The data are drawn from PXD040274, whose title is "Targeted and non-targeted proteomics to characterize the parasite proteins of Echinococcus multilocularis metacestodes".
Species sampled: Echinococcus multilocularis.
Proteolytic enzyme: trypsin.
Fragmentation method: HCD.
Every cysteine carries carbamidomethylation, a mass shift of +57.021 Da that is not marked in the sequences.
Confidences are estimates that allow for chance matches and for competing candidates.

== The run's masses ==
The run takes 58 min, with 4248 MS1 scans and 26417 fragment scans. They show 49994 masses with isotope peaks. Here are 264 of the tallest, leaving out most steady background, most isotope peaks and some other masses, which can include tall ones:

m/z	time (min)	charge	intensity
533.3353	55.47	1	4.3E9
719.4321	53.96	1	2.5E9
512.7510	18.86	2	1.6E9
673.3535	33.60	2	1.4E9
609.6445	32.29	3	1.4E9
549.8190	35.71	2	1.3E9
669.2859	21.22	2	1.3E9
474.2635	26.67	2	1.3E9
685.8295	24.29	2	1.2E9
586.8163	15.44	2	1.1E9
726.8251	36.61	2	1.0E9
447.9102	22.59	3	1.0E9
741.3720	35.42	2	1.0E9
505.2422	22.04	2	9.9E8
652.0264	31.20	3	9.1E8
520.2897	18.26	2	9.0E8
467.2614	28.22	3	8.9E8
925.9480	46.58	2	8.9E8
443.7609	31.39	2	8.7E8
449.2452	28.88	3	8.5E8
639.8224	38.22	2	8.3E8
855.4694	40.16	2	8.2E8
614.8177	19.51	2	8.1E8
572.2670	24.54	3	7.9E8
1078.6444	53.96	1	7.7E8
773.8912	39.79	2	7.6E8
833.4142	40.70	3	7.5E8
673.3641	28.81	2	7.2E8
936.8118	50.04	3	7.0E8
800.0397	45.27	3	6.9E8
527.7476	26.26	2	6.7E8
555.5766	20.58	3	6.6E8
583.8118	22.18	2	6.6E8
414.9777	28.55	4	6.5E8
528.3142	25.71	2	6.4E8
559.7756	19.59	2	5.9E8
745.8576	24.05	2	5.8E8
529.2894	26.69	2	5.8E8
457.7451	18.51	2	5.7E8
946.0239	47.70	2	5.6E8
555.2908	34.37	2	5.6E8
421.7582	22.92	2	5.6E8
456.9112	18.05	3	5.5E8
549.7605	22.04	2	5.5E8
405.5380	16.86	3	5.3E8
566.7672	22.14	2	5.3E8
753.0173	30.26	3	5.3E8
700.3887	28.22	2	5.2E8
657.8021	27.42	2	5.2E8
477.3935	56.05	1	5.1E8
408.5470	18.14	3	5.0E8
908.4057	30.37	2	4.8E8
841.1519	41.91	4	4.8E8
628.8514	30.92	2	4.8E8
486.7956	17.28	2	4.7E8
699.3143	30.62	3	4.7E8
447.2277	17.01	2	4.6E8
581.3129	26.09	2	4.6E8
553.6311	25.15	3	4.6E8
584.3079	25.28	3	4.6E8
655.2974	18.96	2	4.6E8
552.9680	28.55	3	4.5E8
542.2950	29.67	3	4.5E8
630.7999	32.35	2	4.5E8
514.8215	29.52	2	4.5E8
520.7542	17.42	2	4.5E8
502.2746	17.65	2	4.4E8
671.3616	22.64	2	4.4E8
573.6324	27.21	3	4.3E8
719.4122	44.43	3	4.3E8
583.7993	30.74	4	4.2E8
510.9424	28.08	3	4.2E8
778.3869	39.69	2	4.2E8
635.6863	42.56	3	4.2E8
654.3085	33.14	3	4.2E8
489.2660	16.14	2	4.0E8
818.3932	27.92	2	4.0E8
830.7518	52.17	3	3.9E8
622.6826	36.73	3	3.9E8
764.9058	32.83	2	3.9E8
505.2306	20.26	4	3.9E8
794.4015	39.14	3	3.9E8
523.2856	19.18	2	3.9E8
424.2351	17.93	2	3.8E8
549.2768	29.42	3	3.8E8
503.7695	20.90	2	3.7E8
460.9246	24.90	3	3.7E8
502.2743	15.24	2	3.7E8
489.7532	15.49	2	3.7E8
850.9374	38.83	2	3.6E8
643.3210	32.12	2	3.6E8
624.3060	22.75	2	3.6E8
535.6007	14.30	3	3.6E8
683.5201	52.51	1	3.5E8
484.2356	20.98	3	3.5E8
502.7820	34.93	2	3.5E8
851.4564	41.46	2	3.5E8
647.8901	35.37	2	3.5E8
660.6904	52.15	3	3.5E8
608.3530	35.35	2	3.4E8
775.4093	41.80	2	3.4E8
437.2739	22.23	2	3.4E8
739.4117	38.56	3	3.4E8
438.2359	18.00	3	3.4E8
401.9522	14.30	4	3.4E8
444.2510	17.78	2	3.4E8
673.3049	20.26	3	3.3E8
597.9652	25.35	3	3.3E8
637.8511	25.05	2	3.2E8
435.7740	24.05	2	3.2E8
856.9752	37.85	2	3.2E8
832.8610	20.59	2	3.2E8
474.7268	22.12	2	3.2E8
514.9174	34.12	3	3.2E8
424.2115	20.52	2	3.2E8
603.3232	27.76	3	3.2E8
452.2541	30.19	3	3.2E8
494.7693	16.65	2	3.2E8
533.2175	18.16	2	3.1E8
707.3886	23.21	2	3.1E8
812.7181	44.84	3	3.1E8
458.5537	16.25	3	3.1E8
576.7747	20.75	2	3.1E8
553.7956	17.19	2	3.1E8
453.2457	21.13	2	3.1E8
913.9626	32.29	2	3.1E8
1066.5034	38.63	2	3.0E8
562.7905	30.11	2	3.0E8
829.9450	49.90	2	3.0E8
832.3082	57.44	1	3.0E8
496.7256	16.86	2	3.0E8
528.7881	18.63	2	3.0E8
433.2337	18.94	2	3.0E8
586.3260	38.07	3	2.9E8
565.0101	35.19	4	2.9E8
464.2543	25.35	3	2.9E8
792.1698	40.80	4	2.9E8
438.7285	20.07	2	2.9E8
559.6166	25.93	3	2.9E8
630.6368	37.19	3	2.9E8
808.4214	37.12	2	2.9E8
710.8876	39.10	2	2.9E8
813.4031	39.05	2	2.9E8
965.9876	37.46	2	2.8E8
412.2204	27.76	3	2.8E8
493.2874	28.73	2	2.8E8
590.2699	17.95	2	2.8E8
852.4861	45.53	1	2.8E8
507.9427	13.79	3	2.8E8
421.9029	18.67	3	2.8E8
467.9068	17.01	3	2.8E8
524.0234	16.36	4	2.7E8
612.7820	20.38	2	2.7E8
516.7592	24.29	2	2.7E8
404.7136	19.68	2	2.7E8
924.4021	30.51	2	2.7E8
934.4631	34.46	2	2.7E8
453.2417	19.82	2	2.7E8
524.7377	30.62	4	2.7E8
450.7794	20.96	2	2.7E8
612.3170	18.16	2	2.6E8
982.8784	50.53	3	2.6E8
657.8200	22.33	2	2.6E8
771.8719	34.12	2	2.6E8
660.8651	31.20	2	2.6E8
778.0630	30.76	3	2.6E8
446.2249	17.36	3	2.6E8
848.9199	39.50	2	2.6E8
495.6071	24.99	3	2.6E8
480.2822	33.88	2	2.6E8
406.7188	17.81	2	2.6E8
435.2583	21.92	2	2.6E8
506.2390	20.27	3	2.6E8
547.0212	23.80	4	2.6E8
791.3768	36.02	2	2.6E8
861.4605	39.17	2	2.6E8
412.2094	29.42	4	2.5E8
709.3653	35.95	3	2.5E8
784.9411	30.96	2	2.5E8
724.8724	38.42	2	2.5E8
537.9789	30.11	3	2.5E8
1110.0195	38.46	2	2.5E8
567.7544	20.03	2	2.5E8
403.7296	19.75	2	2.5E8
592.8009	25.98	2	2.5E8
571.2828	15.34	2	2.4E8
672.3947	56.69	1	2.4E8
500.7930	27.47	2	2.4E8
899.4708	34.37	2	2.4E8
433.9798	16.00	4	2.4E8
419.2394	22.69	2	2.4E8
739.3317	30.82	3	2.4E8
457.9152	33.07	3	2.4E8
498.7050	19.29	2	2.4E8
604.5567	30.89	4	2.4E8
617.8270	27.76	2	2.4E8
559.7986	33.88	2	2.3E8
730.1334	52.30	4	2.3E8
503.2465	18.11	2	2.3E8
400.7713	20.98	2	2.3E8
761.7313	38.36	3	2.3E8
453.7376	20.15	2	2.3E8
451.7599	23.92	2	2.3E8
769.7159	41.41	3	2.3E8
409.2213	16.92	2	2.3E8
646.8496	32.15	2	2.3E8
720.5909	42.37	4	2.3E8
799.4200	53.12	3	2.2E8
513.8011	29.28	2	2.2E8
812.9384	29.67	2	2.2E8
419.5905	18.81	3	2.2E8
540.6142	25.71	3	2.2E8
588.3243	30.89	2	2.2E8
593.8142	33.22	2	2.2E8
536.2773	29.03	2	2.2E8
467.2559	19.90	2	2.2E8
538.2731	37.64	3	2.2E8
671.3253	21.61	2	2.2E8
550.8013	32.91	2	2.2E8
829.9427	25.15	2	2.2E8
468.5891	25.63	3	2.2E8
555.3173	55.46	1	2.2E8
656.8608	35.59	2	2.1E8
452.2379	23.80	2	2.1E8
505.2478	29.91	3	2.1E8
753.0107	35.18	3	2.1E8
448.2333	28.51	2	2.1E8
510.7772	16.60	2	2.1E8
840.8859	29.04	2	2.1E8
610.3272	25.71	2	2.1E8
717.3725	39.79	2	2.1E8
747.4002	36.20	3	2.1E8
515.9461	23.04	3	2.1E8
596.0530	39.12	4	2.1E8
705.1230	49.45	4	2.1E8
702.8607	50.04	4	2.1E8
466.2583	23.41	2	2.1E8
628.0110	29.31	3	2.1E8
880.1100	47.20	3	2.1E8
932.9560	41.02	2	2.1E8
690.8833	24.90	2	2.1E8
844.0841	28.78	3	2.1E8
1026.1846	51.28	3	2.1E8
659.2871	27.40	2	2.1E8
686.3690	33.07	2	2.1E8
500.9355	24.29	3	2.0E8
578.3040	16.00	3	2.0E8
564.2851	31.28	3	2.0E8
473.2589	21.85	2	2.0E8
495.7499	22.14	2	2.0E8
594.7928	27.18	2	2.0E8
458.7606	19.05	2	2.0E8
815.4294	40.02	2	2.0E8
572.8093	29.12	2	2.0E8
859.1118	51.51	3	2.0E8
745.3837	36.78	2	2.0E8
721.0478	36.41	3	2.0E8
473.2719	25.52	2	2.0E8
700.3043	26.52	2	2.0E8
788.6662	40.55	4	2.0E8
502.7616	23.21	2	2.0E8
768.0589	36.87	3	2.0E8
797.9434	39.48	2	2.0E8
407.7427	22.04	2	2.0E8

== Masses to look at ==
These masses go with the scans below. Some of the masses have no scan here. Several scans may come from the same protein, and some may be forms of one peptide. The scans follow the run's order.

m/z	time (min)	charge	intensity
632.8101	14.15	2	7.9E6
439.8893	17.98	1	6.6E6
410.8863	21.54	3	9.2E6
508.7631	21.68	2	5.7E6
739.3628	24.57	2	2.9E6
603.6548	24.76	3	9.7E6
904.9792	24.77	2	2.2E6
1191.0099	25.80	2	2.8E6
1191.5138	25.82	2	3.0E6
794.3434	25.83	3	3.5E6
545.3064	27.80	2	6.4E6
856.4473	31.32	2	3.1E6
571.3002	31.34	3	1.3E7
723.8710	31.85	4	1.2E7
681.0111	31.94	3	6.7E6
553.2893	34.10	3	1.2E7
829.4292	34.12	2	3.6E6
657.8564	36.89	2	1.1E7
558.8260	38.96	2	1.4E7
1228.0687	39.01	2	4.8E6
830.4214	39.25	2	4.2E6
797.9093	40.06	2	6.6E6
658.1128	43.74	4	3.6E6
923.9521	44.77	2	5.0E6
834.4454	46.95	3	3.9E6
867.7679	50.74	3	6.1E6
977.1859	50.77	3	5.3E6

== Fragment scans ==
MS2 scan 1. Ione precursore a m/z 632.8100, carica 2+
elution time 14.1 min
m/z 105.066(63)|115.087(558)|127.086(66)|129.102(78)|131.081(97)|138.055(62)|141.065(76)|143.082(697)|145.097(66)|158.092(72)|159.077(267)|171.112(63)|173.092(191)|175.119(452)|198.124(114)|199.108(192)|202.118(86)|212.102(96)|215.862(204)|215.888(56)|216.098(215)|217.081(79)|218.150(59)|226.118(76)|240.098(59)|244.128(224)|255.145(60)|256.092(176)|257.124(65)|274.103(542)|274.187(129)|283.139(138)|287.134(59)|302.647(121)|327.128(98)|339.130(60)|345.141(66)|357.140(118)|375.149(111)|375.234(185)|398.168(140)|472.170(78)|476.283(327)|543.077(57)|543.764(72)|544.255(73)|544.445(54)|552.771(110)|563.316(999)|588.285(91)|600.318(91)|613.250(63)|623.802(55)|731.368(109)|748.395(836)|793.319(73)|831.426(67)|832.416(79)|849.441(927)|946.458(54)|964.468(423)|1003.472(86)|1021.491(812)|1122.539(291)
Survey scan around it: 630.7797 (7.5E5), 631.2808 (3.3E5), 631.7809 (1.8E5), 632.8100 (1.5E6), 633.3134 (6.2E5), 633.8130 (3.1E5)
Call: AATGDTNASTTVR
Reliability: secure, 99%
Other contenders: none close
Labelled peaks: 563.316 y5, 849.441 y8, 748.395 y7, 1021.491 y10, 143.082 b2, 115.087 a2, 274.103 internal TGD, 175.119 y1, 964.468 y9, 476.283 y4, 1122.539 y11, 159.077 internal TG, 244.128 b3, 216.098 internal TN, 173.092 internal AT, 375.234 y3, 256.092 internal TGD-H2O, 398.168 b5-H2O, 283.139 b4-H2O, 274.187 y2, 375.149 internal TGDT, 552.771 y11-H2O^2, 731.368 y7-NH3, 131.081 internal TG-CO, 588.285 y12-H2O^2, 1003.472 y10-H2O, 832.416 y8-NH3, 217.081 internal DT, 141.065 internal TG-H2O, 226.118 b3-H2O, 158.092 y1-NH3, 831.426 y8-H2O, 345.141 internal ATGD, 145.097 internal AT-CO, 287.134 internal TNA, 623.802 precursor-H2O^2, 946.458 y9-H2O

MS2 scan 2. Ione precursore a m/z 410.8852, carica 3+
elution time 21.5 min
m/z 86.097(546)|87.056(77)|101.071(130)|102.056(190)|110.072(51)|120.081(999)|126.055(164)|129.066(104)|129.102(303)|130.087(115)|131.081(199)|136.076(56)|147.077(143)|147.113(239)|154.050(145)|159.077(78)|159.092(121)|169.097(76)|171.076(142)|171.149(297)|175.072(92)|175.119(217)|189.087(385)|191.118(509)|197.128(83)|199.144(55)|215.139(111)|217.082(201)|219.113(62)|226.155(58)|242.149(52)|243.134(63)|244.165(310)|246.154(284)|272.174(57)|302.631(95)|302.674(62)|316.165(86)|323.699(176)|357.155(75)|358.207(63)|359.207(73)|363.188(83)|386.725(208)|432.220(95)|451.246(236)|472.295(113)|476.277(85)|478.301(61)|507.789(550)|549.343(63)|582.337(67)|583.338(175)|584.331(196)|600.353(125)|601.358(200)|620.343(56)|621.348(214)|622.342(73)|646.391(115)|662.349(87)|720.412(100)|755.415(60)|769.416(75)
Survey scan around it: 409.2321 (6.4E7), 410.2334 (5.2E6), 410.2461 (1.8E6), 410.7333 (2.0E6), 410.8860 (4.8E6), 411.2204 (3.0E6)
Call: SELEALRGEAR
Reliability: secure, 99%
Other contenders: none close
Labelled peaks: 507.789 y9^2, 86.097 immonium L/I, 189.087 a2, 246.154 y2, 451.246 y8^2, 175.119 y1, 386.725 y7^2, 217.082 b2, 102.056 immonium E, 432.220 y4, 755.415 y7-NH3

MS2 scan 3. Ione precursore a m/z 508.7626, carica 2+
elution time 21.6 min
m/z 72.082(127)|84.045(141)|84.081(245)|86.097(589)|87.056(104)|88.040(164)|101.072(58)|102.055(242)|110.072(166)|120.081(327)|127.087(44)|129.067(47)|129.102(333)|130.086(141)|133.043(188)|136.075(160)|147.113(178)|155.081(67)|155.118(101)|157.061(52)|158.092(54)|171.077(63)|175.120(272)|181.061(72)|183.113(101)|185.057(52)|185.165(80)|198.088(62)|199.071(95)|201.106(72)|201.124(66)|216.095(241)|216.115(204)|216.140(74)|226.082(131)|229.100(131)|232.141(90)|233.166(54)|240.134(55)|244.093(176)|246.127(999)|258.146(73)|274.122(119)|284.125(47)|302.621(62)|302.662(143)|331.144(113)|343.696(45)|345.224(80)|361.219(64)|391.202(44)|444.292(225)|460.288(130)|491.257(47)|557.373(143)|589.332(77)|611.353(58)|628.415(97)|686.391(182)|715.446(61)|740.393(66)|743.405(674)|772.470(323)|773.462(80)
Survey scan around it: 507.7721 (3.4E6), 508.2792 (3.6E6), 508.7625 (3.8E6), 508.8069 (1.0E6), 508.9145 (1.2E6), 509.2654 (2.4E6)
Call: CLGPEVVSR
Reliability: secure, 99%
Other contenders: none close
Labelled peaks: 246.127 a2, 743.405 y7, 86.097 immonium L/I, 175.120 y1, 102.055 immonium E, 133.043 a1, 686.391 y6, 84.045 immonium E-H2O, 460.288 y4, 72.082 immonium V, 274.122 b2, 331.144 b3, 589.332 y5, 361.219 y3, 158.092 y1-NH3, 284.125 internal GPE, 343.696 y6^2
Probable co-eluting peptide: NEGSAIVIGR, 2+, precursor 508.28. Ions: 232.141 y2, 244.093 b2, 345.224 y3, 444.292 y4, 628.415 y6, 715.446 y7, 772.470 y8

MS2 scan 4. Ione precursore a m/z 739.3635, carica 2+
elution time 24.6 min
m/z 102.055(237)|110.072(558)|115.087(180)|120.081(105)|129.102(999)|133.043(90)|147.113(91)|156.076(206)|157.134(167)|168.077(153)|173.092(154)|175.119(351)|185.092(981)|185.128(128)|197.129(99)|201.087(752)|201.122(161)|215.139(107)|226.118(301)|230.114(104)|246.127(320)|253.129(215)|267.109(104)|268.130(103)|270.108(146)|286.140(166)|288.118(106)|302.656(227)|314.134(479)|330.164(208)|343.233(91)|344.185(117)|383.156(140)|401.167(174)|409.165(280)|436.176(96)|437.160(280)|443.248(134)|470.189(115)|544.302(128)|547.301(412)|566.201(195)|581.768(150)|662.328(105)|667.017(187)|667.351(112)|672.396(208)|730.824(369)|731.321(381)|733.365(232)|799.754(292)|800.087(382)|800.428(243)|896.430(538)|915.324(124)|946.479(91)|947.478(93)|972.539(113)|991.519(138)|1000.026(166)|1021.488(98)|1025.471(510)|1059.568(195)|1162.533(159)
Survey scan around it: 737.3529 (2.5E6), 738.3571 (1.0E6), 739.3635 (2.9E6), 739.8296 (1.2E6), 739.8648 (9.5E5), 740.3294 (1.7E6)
Call: no peptide assigned

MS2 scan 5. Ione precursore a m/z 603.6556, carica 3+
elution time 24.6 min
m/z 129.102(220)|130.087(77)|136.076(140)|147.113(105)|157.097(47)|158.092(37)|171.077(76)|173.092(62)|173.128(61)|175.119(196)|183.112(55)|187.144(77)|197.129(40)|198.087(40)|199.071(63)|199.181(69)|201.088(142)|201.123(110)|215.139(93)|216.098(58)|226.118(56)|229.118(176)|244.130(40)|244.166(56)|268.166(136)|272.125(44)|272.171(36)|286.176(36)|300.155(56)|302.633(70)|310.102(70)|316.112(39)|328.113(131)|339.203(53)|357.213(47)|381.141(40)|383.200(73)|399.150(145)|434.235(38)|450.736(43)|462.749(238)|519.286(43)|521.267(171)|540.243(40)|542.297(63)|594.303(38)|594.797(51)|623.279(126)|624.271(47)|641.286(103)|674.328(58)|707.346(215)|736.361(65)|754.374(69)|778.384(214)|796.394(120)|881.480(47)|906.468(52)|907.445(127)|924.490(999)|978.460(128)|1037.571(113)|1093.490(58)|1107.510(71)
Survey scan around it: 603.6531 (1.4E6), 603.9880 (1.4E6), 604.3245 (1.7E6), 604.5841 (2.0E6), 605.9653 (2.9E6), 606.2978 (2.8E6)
Call: QSEAAATLIPERPPNSK
Reliability: probable, 90%
Other contenders: none close
Labelled peaks: 924.490 y8, 462.749 y8^2, 129.102 y1-H2O, 399.150 b4-NH3, 268.166 internal ATL-H2O, 328.113 b3-NH3, 1037.571 y9, 147.113 y1, 641.286 b7-H2O, 130.087 y1-NH3, 754.374 b8-H2O, 199.071 b2-NH3, 542.297 y5, 216.098 b2, 226.118 internal AAT-H2O, 357.213 internal AATL, 272.125 internal EAA, 519.286 y9^2, 540.243 b6-H2O, 244.130 internal AAT, 198.087 b2-H2O, 286.176 internal ATL

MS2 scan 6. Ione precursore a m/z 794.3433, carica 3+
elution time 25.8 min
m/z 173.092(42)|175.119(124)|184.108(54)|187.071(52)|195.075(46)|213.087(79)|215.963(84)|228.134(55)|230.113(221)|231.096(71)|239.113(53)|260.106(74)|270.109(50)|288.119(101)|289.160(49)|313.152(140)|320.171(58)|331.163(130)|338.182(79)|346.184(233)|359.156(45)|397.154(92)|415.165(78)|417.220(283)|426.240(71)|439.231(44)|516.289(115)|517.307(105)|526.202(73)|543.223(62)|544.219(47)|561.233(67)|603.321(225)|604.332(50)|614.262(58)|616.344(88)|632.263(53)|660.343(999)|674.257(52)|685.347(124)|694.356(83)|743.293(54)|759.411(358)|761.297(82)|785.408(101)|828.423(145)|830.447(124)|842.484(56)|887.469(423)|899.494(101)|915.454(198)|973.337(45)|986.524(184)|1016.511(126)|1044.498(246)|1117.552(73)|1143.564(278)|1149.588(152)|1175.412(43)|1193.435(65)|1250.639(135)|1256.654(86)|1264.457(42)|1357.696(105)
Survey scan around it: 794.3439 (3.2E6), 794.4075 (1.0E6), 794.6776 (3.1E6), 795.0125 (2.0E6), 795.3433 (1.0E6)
Call: QMATEAEDDSDATEGAVGSVAGGGR
Reliability: secure, 99%
Other contenders: none close
Labelled peaks: 660.343 y8, 887.469 y11, 759.411 y9, 417.220 y5, 346.184 y4, 603.321 y7, 1016.511 y12, 830.447 y10, 175.119 y1, 516.289 y6, 288.119 internal DAT, 213.087 internal TE-H2O, 415.165 b4-NH3, 260.106 b2, 1117.552 y13, 231.096 internal TE, 561.233 b5, 1193.435 b11, 543.223 b5-H2O, 614.262 b6-H2O, 228.134 internal GAV, 187.071 internal DA, 270.109 internal DAT-H2O, 289.160 y3, 359.156 internal ATEG, 1175.412 b11-H2O, 1264.457 b12, 173.092 internal AT

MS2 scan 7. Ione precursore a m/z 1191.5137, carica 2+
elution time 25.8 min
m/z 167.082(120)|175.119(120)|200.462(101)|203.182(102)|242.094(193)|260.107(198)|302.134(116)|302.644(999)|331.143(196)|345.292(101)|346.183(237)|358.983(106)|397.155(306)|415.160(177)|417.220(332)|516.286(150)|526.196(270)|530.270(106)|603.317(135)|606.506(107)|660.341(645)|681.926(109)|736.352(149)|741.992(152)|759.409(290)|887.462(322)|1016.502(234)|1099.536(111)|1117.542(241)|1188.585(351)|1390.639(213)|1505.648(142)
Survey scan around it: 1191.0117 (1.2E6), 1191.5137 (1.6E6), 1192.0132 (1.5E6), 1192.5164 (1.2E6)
Call: QMATEAEDDSDATEGAVGSVAGGGR picked at isotope +1
Reliability: secure, 99%
Other contenders: none close
Labelled peaks: 660.341 y8, 1188.585 y14, 417.220 y5, 887.462 y11, 759.409 y9, 1117.542 y13, 346.183 y4, 1016.502 y12, 1390.639 y16, 260.107 b2, 331.143 b3, 242.094 b2-H2O, 415.160 b4-NH3, 516.286 y6, 603.317 y7, 175.119 y1, 302.134 internal ATE, 1099.536 y13-H2O

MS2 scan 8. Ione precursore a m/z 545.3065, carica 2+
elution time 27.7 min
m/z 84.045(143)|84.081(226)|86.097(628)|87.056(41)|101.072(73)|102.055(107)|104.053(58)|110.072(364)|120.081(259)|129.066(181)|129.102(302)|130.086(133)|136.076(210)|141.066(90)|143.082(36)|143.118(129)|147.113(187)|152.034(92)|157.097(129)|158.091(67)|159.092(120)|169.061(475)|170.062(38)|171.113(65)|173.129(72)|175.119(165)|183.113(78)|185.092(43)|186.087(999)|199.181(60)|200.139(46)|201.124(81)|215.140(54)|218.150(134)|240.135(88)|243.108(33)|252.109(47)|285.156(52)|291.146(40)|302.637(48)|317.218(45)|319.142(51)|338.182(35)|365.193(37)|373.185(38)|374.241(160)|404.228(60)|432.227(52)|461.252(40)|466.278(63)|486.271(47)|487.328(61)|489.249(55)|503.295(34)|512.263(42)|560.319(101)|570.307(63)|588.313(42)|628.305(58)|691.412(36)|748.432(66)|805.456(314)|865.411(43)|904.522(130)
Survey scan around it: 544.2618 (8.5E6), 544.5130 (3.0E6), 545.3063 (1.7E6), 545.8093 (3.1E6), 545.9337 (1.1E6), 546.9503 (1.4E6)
Call: GQVGGGFLGVAK
Reliability: secure, 99%
Other contenders: none close
Labelled peaks: 186.087 b2, 86.097 immonium L/I, 169.061 b2-NH3, 805.456 y9, 129.102 y1-H2O, 120.081 immonium F, 84.081 immonium K-NH3, 147.113 y1, 374.241 y4, 84.045 immonium Q-NH3, 218.150 y2, 130.086 y1-NH3, 904.522 y10, 143.118 internal LG-CO, 157.097 internal VG, 201.124 y2-NH3, 101.072 immonium Q, 158.091 a2, 748.432 y8, 171.113 internal LG, 487.328 y5, 285.156 b3, 319.142 internal GGGF, 200.139 y2-H2O, 317.218 y3, 691.412 y7

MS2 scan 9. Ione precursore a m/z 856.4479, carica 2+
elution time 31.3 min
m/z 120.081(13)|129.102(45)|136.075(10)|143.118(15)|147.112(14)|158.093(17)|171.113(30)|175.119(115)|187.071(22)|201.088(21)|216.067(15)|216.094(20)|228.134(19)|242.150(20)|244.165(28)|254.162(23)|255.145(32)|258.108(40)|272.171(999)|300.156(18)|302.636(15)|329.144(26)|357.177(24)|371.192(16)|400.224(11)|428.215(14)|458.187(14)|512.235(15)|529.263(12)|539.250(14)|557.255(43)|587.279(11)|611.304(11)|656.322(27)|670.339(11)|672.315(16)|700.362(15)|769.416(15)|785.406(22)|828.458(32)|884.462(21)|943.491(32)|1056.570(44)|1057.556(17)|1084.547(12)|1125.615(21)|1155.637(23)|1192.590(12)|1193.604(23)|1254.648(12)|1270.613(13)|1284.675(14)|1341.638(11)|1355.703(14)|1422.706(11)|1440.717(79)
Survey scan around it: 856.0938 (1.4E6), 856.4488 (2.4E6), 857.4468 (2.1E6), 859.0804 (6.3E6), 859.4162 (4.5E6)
Call: VAGEAEVLDKLEADPR
Reliability: secure, 99%
Other contenders: none close
Labelled peaks: 272.171 y2, 175.119 y1, 1440.717 b14, 1056.570 y9, 557.255 b6, 258.108 internal AGE, 828.458 y7, 255.145 y2-NH3, 943.491 y8, 171.113 b2, 656.322 b7, 329.144 internal AGEA, 357.177 b4, 254.162 y2-H2O, 1155.637 y10, 187.071 internal GE, 1125.615 b11, 201.088 internal EA, 228.134 b3, 300.156 internal AEV, 158.093 y1-NH3, 143.118 a2, 700.362 y6, 769.416 b8, 1284.675 y11, 428.215 b5, 539.250 b6-H2O, 1355.703 y12, 529.263 a6, 1254.648 b12, 1422.706 b14-H2O, 587.279 y5

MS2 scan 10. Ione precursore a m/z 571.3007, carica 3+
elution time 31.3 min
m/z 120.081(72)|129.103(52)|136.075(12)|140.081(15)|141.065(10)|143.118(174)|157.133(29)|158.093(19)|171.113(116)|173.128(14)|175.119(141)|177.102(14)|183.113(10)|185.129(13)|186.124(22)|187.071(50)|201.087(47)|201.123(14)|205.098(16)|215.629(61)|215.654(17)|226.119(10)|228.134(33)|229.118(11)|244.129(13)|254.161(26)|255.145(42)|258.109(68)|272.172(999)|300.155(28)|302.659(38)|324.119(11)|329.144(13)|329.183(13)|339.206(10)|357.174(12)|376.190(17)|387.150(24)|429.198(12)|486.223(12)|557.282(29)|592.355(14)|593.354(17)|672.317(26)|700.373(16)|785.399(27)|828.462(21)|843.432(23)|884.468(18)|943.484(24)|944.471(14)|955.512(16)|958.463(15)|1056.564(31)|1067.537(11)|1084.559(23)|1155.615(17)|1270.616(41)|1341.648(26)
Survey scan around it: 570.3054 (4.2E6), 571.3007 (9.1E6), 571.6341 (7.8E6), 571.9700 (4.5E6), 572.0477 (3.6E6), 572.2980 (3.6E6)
The same neutral mass as scan 9, at another charge and at about the same time. Shared peaks include scan 9's b3, b4, y1, y2, y6, y7, y8 and y9.
Call: VAGEAEVLDKLEADPR
Reliability: secure, 99%
Other contenders: none close
Labelled peaks: 272.172 y2, 143.118 a2, 175.119 y1, 171.113 b2, 258.109 internal AGE, 187.071 internal GE, 201.087 internal EA, 255.145 y2-NH3, 228.134 b3, 1056.564 y9, 300.155 internal AEV, 254.161 y2-H2O, 943.484 y8, 387.150 internal GEAE, 828.462 y7, 158.093 y1-NH3, 700.373 y6, 201.123 internal EV-CO, 329.183 a4, 244.129 internal DK, 329.144 internal AGEA, 357.174 b4, 429.198 internal EAEV, 229.118 internal EV

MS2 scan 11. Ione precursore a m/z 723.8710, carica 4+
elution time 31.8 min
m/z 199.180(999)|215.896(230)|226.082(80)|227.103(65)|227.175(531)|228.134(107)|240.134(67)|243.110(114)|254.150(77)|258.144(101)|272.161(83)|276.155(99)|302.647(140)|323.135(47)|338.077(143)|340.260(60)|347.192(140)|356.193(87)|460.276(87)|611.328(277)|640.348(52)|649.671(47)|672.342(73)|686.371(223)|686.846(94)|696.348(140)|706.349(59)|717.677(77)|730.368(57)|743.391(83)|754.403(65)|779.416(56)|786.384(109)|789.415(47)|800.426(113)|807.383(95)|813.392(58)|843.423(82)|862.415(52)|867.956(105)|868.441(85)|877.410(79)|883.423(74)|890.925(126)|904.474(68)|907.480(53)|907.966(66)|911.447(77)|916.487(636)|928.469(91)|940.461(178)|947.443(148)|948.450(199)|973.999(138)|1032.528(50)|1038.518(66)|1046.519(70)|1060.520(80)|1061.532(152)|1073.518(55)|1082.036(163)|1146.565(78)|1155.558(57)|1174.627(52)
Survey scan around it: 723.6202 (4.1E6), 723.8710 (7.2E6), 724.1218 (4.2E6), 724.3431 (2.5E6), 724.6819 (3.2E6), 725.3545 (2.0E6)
Call: none found

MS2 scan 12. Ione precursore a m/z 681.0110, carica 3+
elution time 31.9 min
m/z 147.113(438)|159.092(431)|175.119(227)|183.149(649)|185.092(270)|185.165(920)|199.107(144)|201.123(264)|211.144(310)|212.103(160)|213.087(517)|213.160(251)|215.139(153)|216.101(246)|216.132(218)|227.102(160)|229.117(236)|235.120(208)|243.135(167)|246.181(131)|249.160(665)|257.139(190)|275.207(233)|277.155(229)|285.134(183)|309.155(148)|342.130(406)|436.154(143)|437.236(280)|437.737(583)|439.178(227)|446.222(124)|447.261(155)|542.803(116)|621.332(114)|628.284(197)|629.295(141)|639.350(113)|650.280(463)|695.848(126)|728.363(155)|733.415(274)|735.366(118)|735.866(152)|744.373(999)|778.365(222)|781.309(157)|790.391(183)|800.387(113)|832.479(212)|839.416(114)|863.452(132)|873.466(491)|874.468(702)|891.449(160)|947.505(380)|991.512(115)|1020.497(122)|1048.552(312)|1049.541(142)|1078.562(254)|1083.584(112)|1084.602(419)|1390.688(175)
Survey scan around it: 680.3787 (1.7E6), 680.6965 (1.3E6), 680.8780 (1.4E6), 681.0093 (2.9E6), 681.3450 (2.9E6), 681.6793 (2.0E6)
Call: IVPDEPPNMTDVEESIKK
Reliability: secure, 99%
Other contenders: none close
Labelled peaks: 744.373 y13^2, 185.165 a2, 650.280 internal PDEPPN, 147.113 y1, 342.130 internal PDE, 947.505 y8, 1048.552 y9, 733.415 y6, 213.160 b2, 275.207 y2, 832.479 y7, 1390.688 y12, 735.866 y13-NH3^2, 309.155 internal PPN, 695.848 y12^2, 735.366 y13-H2O^2, 800.387 y14-NH3^2

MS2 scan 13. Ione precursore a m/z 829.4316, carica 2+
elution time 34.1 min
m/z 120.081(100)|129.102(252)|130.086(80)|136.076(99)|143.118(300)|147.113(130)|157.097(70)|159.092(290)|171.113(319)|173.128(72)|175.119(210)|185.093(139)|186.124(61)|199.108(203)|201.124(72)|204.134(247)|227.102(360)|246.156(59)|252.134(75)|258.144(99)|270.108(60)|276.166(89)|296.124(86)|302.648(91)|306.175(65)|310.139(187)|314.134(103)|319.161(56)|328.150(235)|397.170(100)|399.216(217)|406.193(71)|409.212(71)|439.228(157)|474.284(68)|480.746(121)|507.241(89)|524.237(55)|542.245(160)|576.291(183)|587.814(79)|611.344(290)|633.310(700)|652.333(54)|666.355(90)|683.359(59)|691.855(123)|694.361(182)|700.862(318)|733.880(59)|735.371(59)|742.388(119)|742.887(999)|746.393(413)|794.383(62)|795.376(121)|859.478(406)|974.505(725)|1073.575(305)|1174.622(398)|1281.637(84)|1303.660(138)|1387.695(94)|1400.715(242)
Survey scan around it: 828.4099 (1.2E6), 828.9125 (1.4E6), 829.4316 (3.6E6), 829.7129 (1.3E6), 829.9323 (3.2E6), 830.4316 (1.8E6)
Call: GLSPETVDLIGHYTR
Reliability: secure, 99%
Other contenders: none close
Labelled peaks: 974.505 y8, 633.310 y5, 746.393 y6, 859.478 y7, 1174.622 y10, 227.102 internal PE, 171.113 b2, 700.862 y12^2, 1073.575 y9, 143.118 a2, 1400.715 y12, 328.150 internal PET, 175.119 y1, 199.108 internal PE-CO, 310.139 internal PET-H2O, 576.291 y4, 542.245 internal PETVD, 439.228 y3, 185.093 internal SP, 1303.660 y11, 691.855 b13^2, 314.134 internal SPE, 136.076 immonium Y, 258.144 b3, 276.166 y2, 296.124 internal SPE-H2O, 587.814 y10^2, 173.128 internal LS-CO, 201.124 internal LS, 157.097 internal SP-CO, 735.371 y13-H2O^2, 652.333 y11^2

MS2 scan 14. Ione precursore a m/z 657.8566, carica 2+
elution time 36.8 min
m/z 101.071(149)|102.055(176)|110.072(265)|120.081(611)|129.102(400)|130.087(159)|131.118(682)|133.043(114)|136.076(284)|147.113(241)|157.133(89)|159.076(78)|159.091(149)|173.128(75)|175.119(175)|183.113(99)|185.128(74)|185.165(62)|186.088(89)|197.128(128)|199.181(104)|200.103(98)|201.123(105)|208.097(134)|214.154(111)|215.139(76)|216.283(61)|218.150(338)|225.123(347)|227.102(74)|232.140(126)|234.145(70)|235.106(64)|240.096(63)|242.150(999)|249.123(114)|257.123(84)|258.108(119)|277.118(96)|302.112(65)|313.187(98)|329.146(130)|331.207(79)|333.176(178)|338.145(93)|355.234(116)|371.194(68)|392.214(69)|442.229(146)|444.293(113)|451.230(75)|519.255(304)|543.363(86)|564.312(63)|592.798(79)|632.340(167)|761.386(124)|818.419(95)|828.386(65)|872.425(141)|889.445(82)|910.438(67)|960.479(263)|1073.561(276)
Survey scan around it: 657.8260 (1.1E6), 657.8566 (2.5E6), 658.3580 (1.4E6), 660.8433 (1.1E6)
Call: LQLAQELWDAK
Reliability: secure, 99%
Other contenders: none close
Labelled peaks: 242.150 b2, 129.102 y1-H2O, 225.123 b2-NH3, 218.150 y2, 519.255 y4, 1073.561 y9, 960.479 y8, 147.113 y1, 333.176 y3, 102.055 immonium E, 632.340 y5, 130.087 y1-NH3, 159.091 immonium W, 101.071 immonium Q, 442.229 internal LAQE, 329.146 internal AQE, 761.386 y6, 258.108 internal QE, 355.234 b3, 214.154 a2, 201.123 y2-NH3, 313.187 internal QLA, 200.103 internal AQ, 157.133 internal LA-CO, 889.445 y7, 592.798 y10-NH3^2, 185.128 internal LA, 371.194 internal QEL, 302.112 internal WD, 240.096 internal QE-H2O

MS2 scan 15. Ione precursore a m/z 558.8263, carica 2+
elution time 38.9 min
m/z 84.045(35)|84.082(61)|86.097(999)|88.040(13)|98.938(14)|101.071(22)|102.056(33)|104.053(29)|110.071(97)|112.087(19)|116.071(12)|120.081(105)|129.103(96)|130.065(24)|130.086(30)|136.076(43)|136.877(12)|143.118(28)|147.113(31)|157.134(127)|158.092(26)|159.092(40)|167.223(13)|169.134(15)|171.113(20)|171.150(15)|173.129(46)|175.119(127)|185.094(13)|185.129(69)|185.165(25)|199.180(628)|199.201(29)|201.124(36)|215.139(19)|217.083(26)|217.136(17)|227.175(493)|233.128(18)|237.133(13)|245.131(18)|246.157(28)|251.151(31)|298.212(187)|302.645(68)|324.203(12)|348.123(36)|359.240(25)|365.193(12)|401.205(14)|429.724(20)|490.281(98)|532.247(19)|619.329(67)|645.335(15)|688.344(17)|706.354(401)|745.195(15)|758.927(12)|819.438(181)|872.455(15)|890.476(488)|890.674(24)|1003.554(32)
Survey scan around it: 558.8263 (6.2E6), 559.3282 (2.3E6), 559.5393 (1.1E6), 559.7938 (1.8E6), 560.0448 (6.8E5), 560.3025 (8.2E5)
Call: LLAISEMLAR
Reliability: secure, 99%
Other contenders: none close
Labelled peaks: 86.097 immonium L/I, 199.180 a2, 227.175 b2, 890.476 y8, 706.354 y6, 298.212 b3, 819.438 y7, 157.134 internal LA-CO, 175.119 y1, 490.281 y4, 185.129 internal LA, 619.329 y5, 173.129 internal IS-CO, 348.123 internal SEM, 201.124 internal IS, 84.045 immonium E-H2O, 102.056 immonium E, 1003.554 y9, 104.053 immonium M, 246.157 y2, 217.083 internal SE, 158.092 y1-NH3, 359.240 y3, 112.087 immonium R-NH3, 245.131 internal ML, 217.136 internal ML-CO, 688.344 y6-H2O, 401.205 internal AISE

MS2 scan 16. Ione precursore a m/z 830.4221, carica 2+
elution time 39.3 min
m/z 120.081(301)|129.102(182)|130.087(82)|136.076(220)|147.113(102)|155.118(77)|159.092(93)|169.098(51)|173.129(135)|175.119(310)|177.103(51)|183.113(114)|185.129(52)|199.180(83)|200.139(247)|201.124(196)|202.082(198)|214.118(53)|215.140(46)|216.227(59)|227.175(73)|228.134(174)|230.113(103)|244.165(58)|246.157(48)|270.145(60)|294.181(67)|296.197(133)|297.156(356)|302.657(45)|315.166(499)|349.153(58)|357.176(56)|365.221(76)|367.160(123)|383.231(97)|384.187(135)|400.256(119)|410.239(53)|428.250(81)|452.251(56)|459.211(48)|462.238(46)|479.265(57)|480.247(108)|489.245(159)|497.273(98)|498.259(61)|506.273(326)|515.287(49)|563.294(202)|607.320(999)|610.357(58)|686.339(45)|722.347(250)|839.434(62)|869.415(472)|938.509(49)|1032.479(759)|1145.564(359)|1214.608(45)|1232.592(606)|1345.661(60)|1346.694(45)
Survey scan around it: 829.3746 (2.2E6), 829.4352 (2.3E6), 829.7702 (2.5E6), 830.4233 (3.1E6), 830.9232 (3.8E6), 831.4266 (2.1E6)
Call: LSNLSLYFDTPYAR
Reliability: secure, 99%
Other contenders: none close
Labelled peaks: 607.320 y5, 1032.479 y8, 1232.592 y10, 315.166 b3, 869.415 y7, 1145.564 y9, 297.156 b3-H2O, 506.273 y4, 175.119 y1, 120.081 immonium F, 722.347 y6, 200.139 internal NL-CO, 136.076 immonium Y, 202.082 internal SN, 201.124 b2, 228.134 internal NL, 489.245 y4-NH3, 173.129 a2, 400.256 a4, 183.113 b2-H2O, 497.273 b5-H2O, 428.250 b4, 498.259 b5-NH3, 610.357 b6-H2O, 410.239 b4-H2O, 515.287 b5, 246.157 y2

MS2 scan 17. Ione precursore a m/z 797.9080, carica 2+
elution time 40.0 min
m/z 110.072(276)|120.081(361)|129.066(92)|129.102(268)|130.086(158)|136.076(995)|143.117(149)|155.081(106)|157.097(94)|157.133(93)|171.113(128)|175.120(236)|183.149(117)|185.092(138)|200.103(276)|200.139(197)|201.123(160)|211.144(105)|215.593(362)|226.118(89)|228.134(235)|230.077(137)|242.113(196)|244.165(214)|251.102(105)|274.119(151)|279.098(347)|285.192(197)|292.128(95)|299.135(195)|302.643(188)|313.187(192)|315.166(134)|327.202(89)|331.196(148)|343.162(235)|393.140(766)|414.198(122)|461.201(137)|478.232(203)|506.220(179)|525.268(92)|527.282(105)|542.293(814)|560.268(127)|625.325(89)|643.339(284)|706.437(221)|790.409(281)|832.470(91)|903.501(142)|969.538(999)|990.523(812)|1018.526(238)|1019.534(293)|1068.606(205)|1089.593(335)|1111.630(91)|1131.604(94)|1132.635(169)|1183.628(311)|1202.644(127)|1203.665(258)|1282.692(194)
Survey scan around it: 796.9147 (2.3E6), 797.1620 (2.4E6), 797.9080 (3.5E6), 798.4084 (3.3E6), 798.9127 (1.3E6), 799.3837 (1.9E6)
Call: YDNLVSLFTPNSPK
Reliability: secure, 99%
Other contenders: none close
Labelled peaks: 136.076 immonium Y, 542.293 y5, 990.523 y9, 393.140 b3, 120.081 immonium F, 279.098 b2, 1089.593 y10, 643.339 y6, 790.409 y7, 129.102 y1-H2O, 228.134 internal NL, 343.162 internal DNL, 244.165 y2, 478.232 a4, 200.139 internal NL-CO, 299.135 internal PNS, 313.187 y3-H2O, 506.220 b4, 201.123 internal SL, 130.086 y1-NH3, 331.196 y3, 903.501 y8, 185.092 internal SP, 230.077 internal DN, 251.102 a2, 157.097 internal SP-CO, 525.268 y5-NH3, 327.202 internal NLV, 625.325 y6-H2O
Probable co-eluting peptide: AGAIVDVPVGEELLGR, 2+, precursor 797.94. Ions: 129.066 b2, 175.120 y1, 200.103 b3, 527.282 b6, 969.538 y9, 1068.606 y10, 1183.628 y11, 1282.692 y12

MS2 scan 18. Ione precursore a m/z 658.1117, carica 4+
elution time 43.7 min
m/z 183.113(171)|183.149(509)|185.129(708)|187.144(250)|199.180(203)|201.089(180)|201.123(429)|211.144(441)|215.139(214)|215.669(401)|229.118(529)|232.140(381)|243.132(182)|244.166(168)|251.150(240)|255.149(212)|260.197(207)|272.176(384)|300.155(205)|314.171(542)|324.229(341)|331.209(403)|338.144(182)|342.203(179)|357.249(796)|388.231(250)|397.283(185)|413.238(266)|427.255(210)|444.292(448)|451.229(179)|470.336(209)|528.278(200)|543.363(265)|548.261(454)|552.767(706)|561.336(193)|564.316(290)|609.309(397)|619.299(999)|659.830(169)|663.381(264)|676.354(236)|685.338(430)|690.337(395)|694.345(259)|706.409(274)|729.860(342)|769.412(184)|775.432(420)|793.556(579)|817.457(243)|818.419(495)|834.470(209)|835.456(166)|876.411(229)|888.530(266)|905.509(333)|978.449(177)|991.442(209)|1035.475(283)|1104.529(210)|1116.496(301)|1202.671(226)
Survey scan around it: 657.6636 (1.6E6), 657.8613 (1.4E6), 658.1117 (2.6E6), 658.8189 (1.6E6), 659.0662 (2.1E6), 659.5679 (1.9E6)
Call: LHELHMAGTNLTSAMVEPLLLPLK picked at isotope +1
Reliability: probable, 90%
Other contenders: none close
Labelled peaks: 357.249 y3, 552.767 b10^2, 793.556 y7, 609.309 b11^2, 729.860 b14-H2O^2, 324.229 internal PLL, 706.409 y13^2, 694.345 b13-H2O^2, 251.150 b2, 1104.529 b10, 470.336 y4, 260.197 y2, 397.283 y7^2, 659.830 b12^2

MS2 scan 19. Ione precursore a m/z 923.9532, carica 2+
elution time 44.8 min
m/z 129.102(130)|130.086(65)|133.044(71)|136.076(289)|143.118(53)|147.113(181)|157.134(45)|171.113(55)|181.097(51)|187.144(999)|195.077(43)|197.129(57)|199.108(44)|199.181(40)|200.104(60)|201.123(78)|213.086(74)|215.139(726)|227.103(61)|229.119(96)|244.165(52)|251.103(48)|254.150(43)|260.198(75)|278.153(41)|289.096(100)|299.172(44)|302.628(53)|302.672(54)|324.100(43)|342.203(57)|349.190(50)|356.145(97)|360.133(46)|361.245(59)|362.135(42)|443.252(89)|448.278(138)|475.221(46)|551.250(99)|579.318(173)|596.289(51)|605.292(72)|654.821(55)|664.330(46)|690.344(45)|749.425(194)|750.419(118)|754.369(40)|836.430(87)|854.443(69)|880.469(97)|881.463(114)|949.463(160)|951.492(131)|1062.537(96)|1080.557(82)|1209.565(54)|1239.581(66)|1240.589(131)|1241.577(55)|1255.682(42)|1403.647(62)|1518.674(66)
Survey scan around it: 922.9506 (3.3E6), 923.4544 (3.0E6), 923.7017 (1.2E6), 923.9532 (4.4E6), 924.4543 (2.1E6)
Call: TLLDYCQ(deam)AMGIMSTLK picked at isotope +1
Reliability: uncertain, 50%
Other contenders: TLLDYCQAMGIMSTLK picked at isotope +2 (uncertain, 40%)
A deamidated peptide is hard to tell from a heavier isotope of the unmodified one.
Labelled peaks, taking the likeliest candidate: 187.144 a2, 215.139 b2, 136.076 immonium Y, 749.425 y7, 147.113 y1, 579.318 y5, 448.278 y4, 951.492 y9, 1240.589 y11, 129.102 y1-H2O, 880.469 y8, 1062.537 y10-H2O, 229.119 internal LD, 443.252 b4, 1080.557 y10, 201.123 internal LD-CO, 260.198 y2, 133.044 immonium C(cam), 1518.674 y13, 130.086 y1-NH3, 1403.647 y12, 361.245 y3, 197.129 b2-H2O, 342.203 internal LLD, 171.113 internal GI, 143.118 internal GI-CO, 324.100 internal YC

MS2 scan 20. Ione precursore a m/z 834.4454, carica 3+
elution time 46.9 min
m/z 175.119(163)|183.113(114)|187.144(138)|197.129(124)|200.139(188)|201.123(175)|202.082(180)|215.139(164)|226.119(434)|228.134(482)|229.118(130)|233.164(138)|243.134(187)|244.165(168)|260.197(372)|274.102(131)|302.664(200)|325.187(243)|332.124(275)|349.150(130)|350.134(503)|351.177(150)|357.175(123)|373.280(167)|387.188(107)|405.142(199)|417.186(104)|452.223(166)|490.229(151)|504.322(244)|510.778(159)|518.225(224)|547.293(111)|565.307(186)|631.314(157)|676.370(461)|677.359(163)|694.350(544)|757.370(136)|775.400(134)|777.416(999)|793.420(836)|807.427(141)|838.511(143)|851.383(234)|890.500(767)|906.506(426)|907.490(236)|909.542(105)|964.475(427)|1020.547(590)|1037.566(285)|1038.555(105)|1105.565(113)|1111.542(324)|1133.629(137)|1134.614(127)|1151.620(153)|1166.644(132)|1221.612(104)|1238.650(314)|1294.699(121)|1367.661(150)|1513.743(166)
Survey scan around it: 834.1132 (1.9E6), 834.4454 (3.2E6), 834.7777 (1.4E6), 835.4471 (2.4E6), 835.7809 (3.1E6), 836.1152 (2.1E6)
Call: VNHTLEVLNLESNFITGDMILK picked at isotope +1
Reliability: secure, 99%
Other contenders: none close
Labelled peaks: 777.416 y7, 793.420 b7, 890.500 y8, 1020.547 b9, 694.350 b6, 228.134 internal LN, 676.370 y6, 906.506 b8, 260.197 y2, 1238.650 y11, 1037.566 y9, 504.322 y4, 405.142 internal TGDM, 200.139 internal LN-CO, 243.134 internal LE, 565.307 b5, 202.082 internal SN, 201.123 internal EV-CO, 373.280 y3, 452.223 b4, 215.139 internal TL, 510.778 b9^2, 1151.620 y10, 351.177 b3, 187.144 y3^2, 1133.629 b10, 775.400 b7-H2O, 274.102 internal TGD, 349.150 internal SNF, 229.118 internal EV, 197.129 internal TL-H2O, 357.175 internal NLE, 547.293 b5-H2O, 387.188 internal ITGD, 1221.612 y11-NH3

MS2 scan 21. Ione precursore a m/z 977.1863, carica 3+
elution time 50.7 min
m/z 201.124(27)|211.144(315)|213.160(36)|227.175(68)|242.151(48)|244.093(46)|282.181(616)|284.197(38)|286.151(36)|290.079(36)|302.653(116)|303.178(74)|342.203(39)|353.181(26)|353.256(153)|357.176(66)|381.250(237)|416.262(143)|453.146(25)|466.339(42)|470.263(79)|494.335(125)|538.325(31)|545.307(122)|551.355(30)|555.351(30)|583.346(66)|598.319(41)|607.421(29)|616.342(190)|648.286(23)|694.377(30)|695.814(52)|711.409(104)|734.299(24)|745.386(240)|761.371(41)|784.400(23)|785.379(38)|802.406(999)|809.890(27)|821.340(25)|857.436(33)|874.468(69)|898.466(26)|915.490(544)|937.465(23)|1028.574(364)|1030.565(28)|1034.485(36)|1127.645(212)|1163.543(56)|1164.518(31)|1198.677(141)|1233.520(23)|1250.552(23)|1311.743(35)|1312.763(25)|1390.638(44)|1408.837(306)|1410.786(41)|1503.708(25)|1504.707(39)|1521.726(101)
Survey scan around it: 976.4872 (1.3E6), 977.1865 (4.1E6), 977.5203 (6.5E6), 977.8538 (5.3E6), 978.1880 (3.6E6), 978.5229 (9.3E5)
Call: LLDQLQYCESTGIPLAVLIGEAELQR
Reliability: secure, 99%
Other contenders: none close
Labelled peaks: 802.406 y7, 282.181 internal PLA, 915.490 y8, 1028.574 y9, 211.144 internal IP, 745.386 y6, 381.250 internal GIPL, 1127.645 y10, 616.342 y5, 416.262 y3, 1198.677 y11, 494.335 internal PLAVL, 545.307 y4, 711.409 b6, 1521.726 b13, 470.263 b4, 303.178 y2, 874.468 b7, 227.175 b2, 357.176 internal LDQ, 583.346 b5, 1163.543 b9, 242.151 internal QL, 244.093 internal DQ, 1390.638 b12-H2O, 342.203 b3, 1504.707 b13-NH3, 785.379 y7-NH3, 284.197 internal LAV, 286.151 y2-NH3, 290.079 internal CE, 213.160 internal VL, 857.436 b7-NH3, 555.351 a5, 694.377 b6-NH3, 607.421 internal PLAVLI, 898.466 y8-NH3, 1503.708 b13-H2O, 453.146 internal YCE, 784.400 y7-H2O

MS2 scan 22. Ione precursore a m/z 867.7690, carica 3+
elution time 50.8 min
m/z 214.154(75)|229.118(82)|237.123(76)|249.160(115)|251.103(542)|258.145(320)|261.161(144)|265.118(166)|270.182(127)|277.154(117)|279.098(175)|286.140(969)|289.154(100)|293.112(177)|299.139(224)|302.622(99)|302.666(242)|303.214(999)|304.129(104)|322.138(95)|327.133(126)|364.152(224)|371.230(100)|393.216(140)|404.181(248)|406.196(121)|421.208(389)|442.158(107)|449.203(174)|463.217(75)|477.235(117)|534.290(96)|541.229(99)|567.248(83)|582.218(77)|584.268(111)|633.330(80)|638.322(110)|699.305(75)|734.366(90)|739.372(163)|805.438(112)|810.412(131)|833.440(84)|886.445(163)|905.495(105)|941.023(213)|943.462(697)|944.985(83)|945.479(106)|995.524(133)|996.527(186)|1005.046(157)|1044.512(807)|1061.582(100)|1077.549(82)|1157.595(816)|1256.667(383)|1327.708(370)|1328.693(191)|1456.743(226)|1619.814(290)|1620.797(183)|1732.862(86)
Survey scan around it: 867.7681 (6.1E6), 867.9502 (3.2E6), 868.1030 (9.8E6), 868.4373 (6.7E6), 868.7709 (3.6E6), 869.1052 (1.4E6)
Call: GLDYYTGVIYEAVLTGFTYGDKR
Reliability: secure, 99%
Other contenders: none close
Labelled peaks: 303.214 y2, 286.140 b3, 1157.595 y10, 1044.512 y9, 943.462 y8, 251.103 internal DY-CO, 421.208 a4, 1256.667 y11, 1327.708 y12, 258.145 a3, 1619.814 y14, 1456.743 y13, 364.152 internal YEA, 299.139 internal YY-CO, 293.112 internal YE, 279.098 internal DY, 449.203 b4, 265.118 internal YT, 886.445 y7, 739.372 y6, 995.524 y18^2, 810.412 y14^2, 270.182 internal GVI, 327.133 internal YY, 406.196 internal IYE, 477.235 internal IYEA, 277.154 internal IY, 249.160 internal IY-CO, 638.322 y5, 442.158 internal DYY, 945.479 y17^2 M+1, 304.129 internal YTG-H2O, 371.230 internal TGVI, 322.138 internal YTG, 944.985 y17^2, 229.118 internal LD, 237.123 internal YT-CO, 463.217 internal YEAV

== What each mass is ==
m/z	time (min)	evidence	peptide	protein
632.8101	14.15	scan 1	AATGDTNASTTVR	histidine--tRNA ligase (A0A068YCT0)
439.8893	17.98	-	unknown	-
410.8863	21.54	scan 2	SELEALRGEAR	histidine--tRNA ligase (A0A068YCT0)
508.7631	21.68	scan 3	CLGPEVVSR	Tropomodulin (A0A068YHK1)
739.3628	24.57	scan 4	unknown	-
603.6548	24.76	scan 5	QSEAAATLIPERPPNSK	histidine--tRNA ligase (A0A068YCT0)
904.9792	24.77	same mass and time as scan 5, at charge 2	QSEAAATLIPERPPNSK	histidine--tRNA ligase (A0A068YCT0)
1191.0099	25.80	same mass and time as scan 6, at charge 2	QMATEAEDDSDATEGAVGSVAGGGR	histidine--tRNA ligase (A0A068YCT0)
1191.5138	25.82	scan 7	QMATEAEDDSDATEGAVGSVAGGGR picked at isotope +1	histidine--tRNA ligase (A0A068YCT0)
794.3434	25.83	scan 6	QMATEAEDDSDATEGAVGSVAGGGR	histidine--tRNA ligase (A0A068YCT0)
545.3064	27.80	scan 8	GQVGGGFLGVAK	Tropomodulin (A0A068YHK1)
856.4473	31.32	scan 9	VAGEAEVLDKLEADPR	histidine--tRNA ligase (A0A068YCT0)
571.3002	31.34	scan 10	VAGEAEVLDKLEADPR	histidine--tRNA ligase (A0A068YCT0)
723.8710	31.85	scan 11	unknown	-
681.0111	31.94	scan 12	IVPDEPPNMTDVEESIKK	Tropomodulin (A0A068YHK1)
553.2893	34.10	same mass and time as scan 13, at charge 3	GLSPETVDLIGHYTR	histidine--tRNA ligase (A0A068YCT0)
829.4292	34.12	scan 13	GLSPETVDLIGHYTR	histidine--tRNA ligase (A0A068YCT0)
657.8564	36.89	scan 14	LQLAQELWDAK	histidine--tRNA ligase (A0A068YCT0)
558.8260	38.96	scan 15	LLAISEMLAR	histidine--tRNA ligase (A0A068YCT0)
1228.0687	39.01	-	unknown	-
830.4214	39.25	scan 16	LSNLSLYFDTPYAR	Tropomodulin (A0A068YHK1)
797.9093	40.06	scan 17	YDNLVSLFTPNSPK	histidine--tRNA ligase (A0A068YCT0)
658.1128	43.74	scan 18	LHELHMAGTNLTSAMVEPLLLPLK picked at isotope +1	Tropomodulin (A0A068YHK1)
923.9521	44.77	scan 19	TLLDYCQ(deam)AMGIMSTLK picked at isotope +1 (uncertain)	histidine--tRNA ligase (A0A068YCT0)
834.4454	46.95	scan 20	VNHTLEVLNLESNFITGDMILK picked at isotope +1	Tropomodulin (A0A068YHK1)
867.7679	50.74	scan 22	GLDYYTGVIYEAVLTGFTYGDKR	histidine--tRNA ligase (A0A068YCT0)
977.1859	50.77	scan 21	LLDQLQYCESTGIPLAVLIGEAELQR	histidine--tRNA ligase (A0A068YCT0)

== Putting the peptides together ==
- Scans 1, 2, 5, 6, 7, 9, 10, 13, 14, 15, 17, 19, 21 and 22: 12 peptides of histidine--tRNA ligase (EmuJ_001008100, A0A068YCT0). These scans cover residues 254-284, 300-315, 323-362, 371-409, 422-431, 434-446, 466-476, 489-514 and 541-551 of its 552 residues.
- Scans 3, 8, 12, 16, 18 and 20: 6 peptides of Tropomodulin (EmuJ_000937700, A0A068YHK1). These scans cover residues 165-176, 182-199, 217-225, 236-281 and 324-337 of its 468 residues.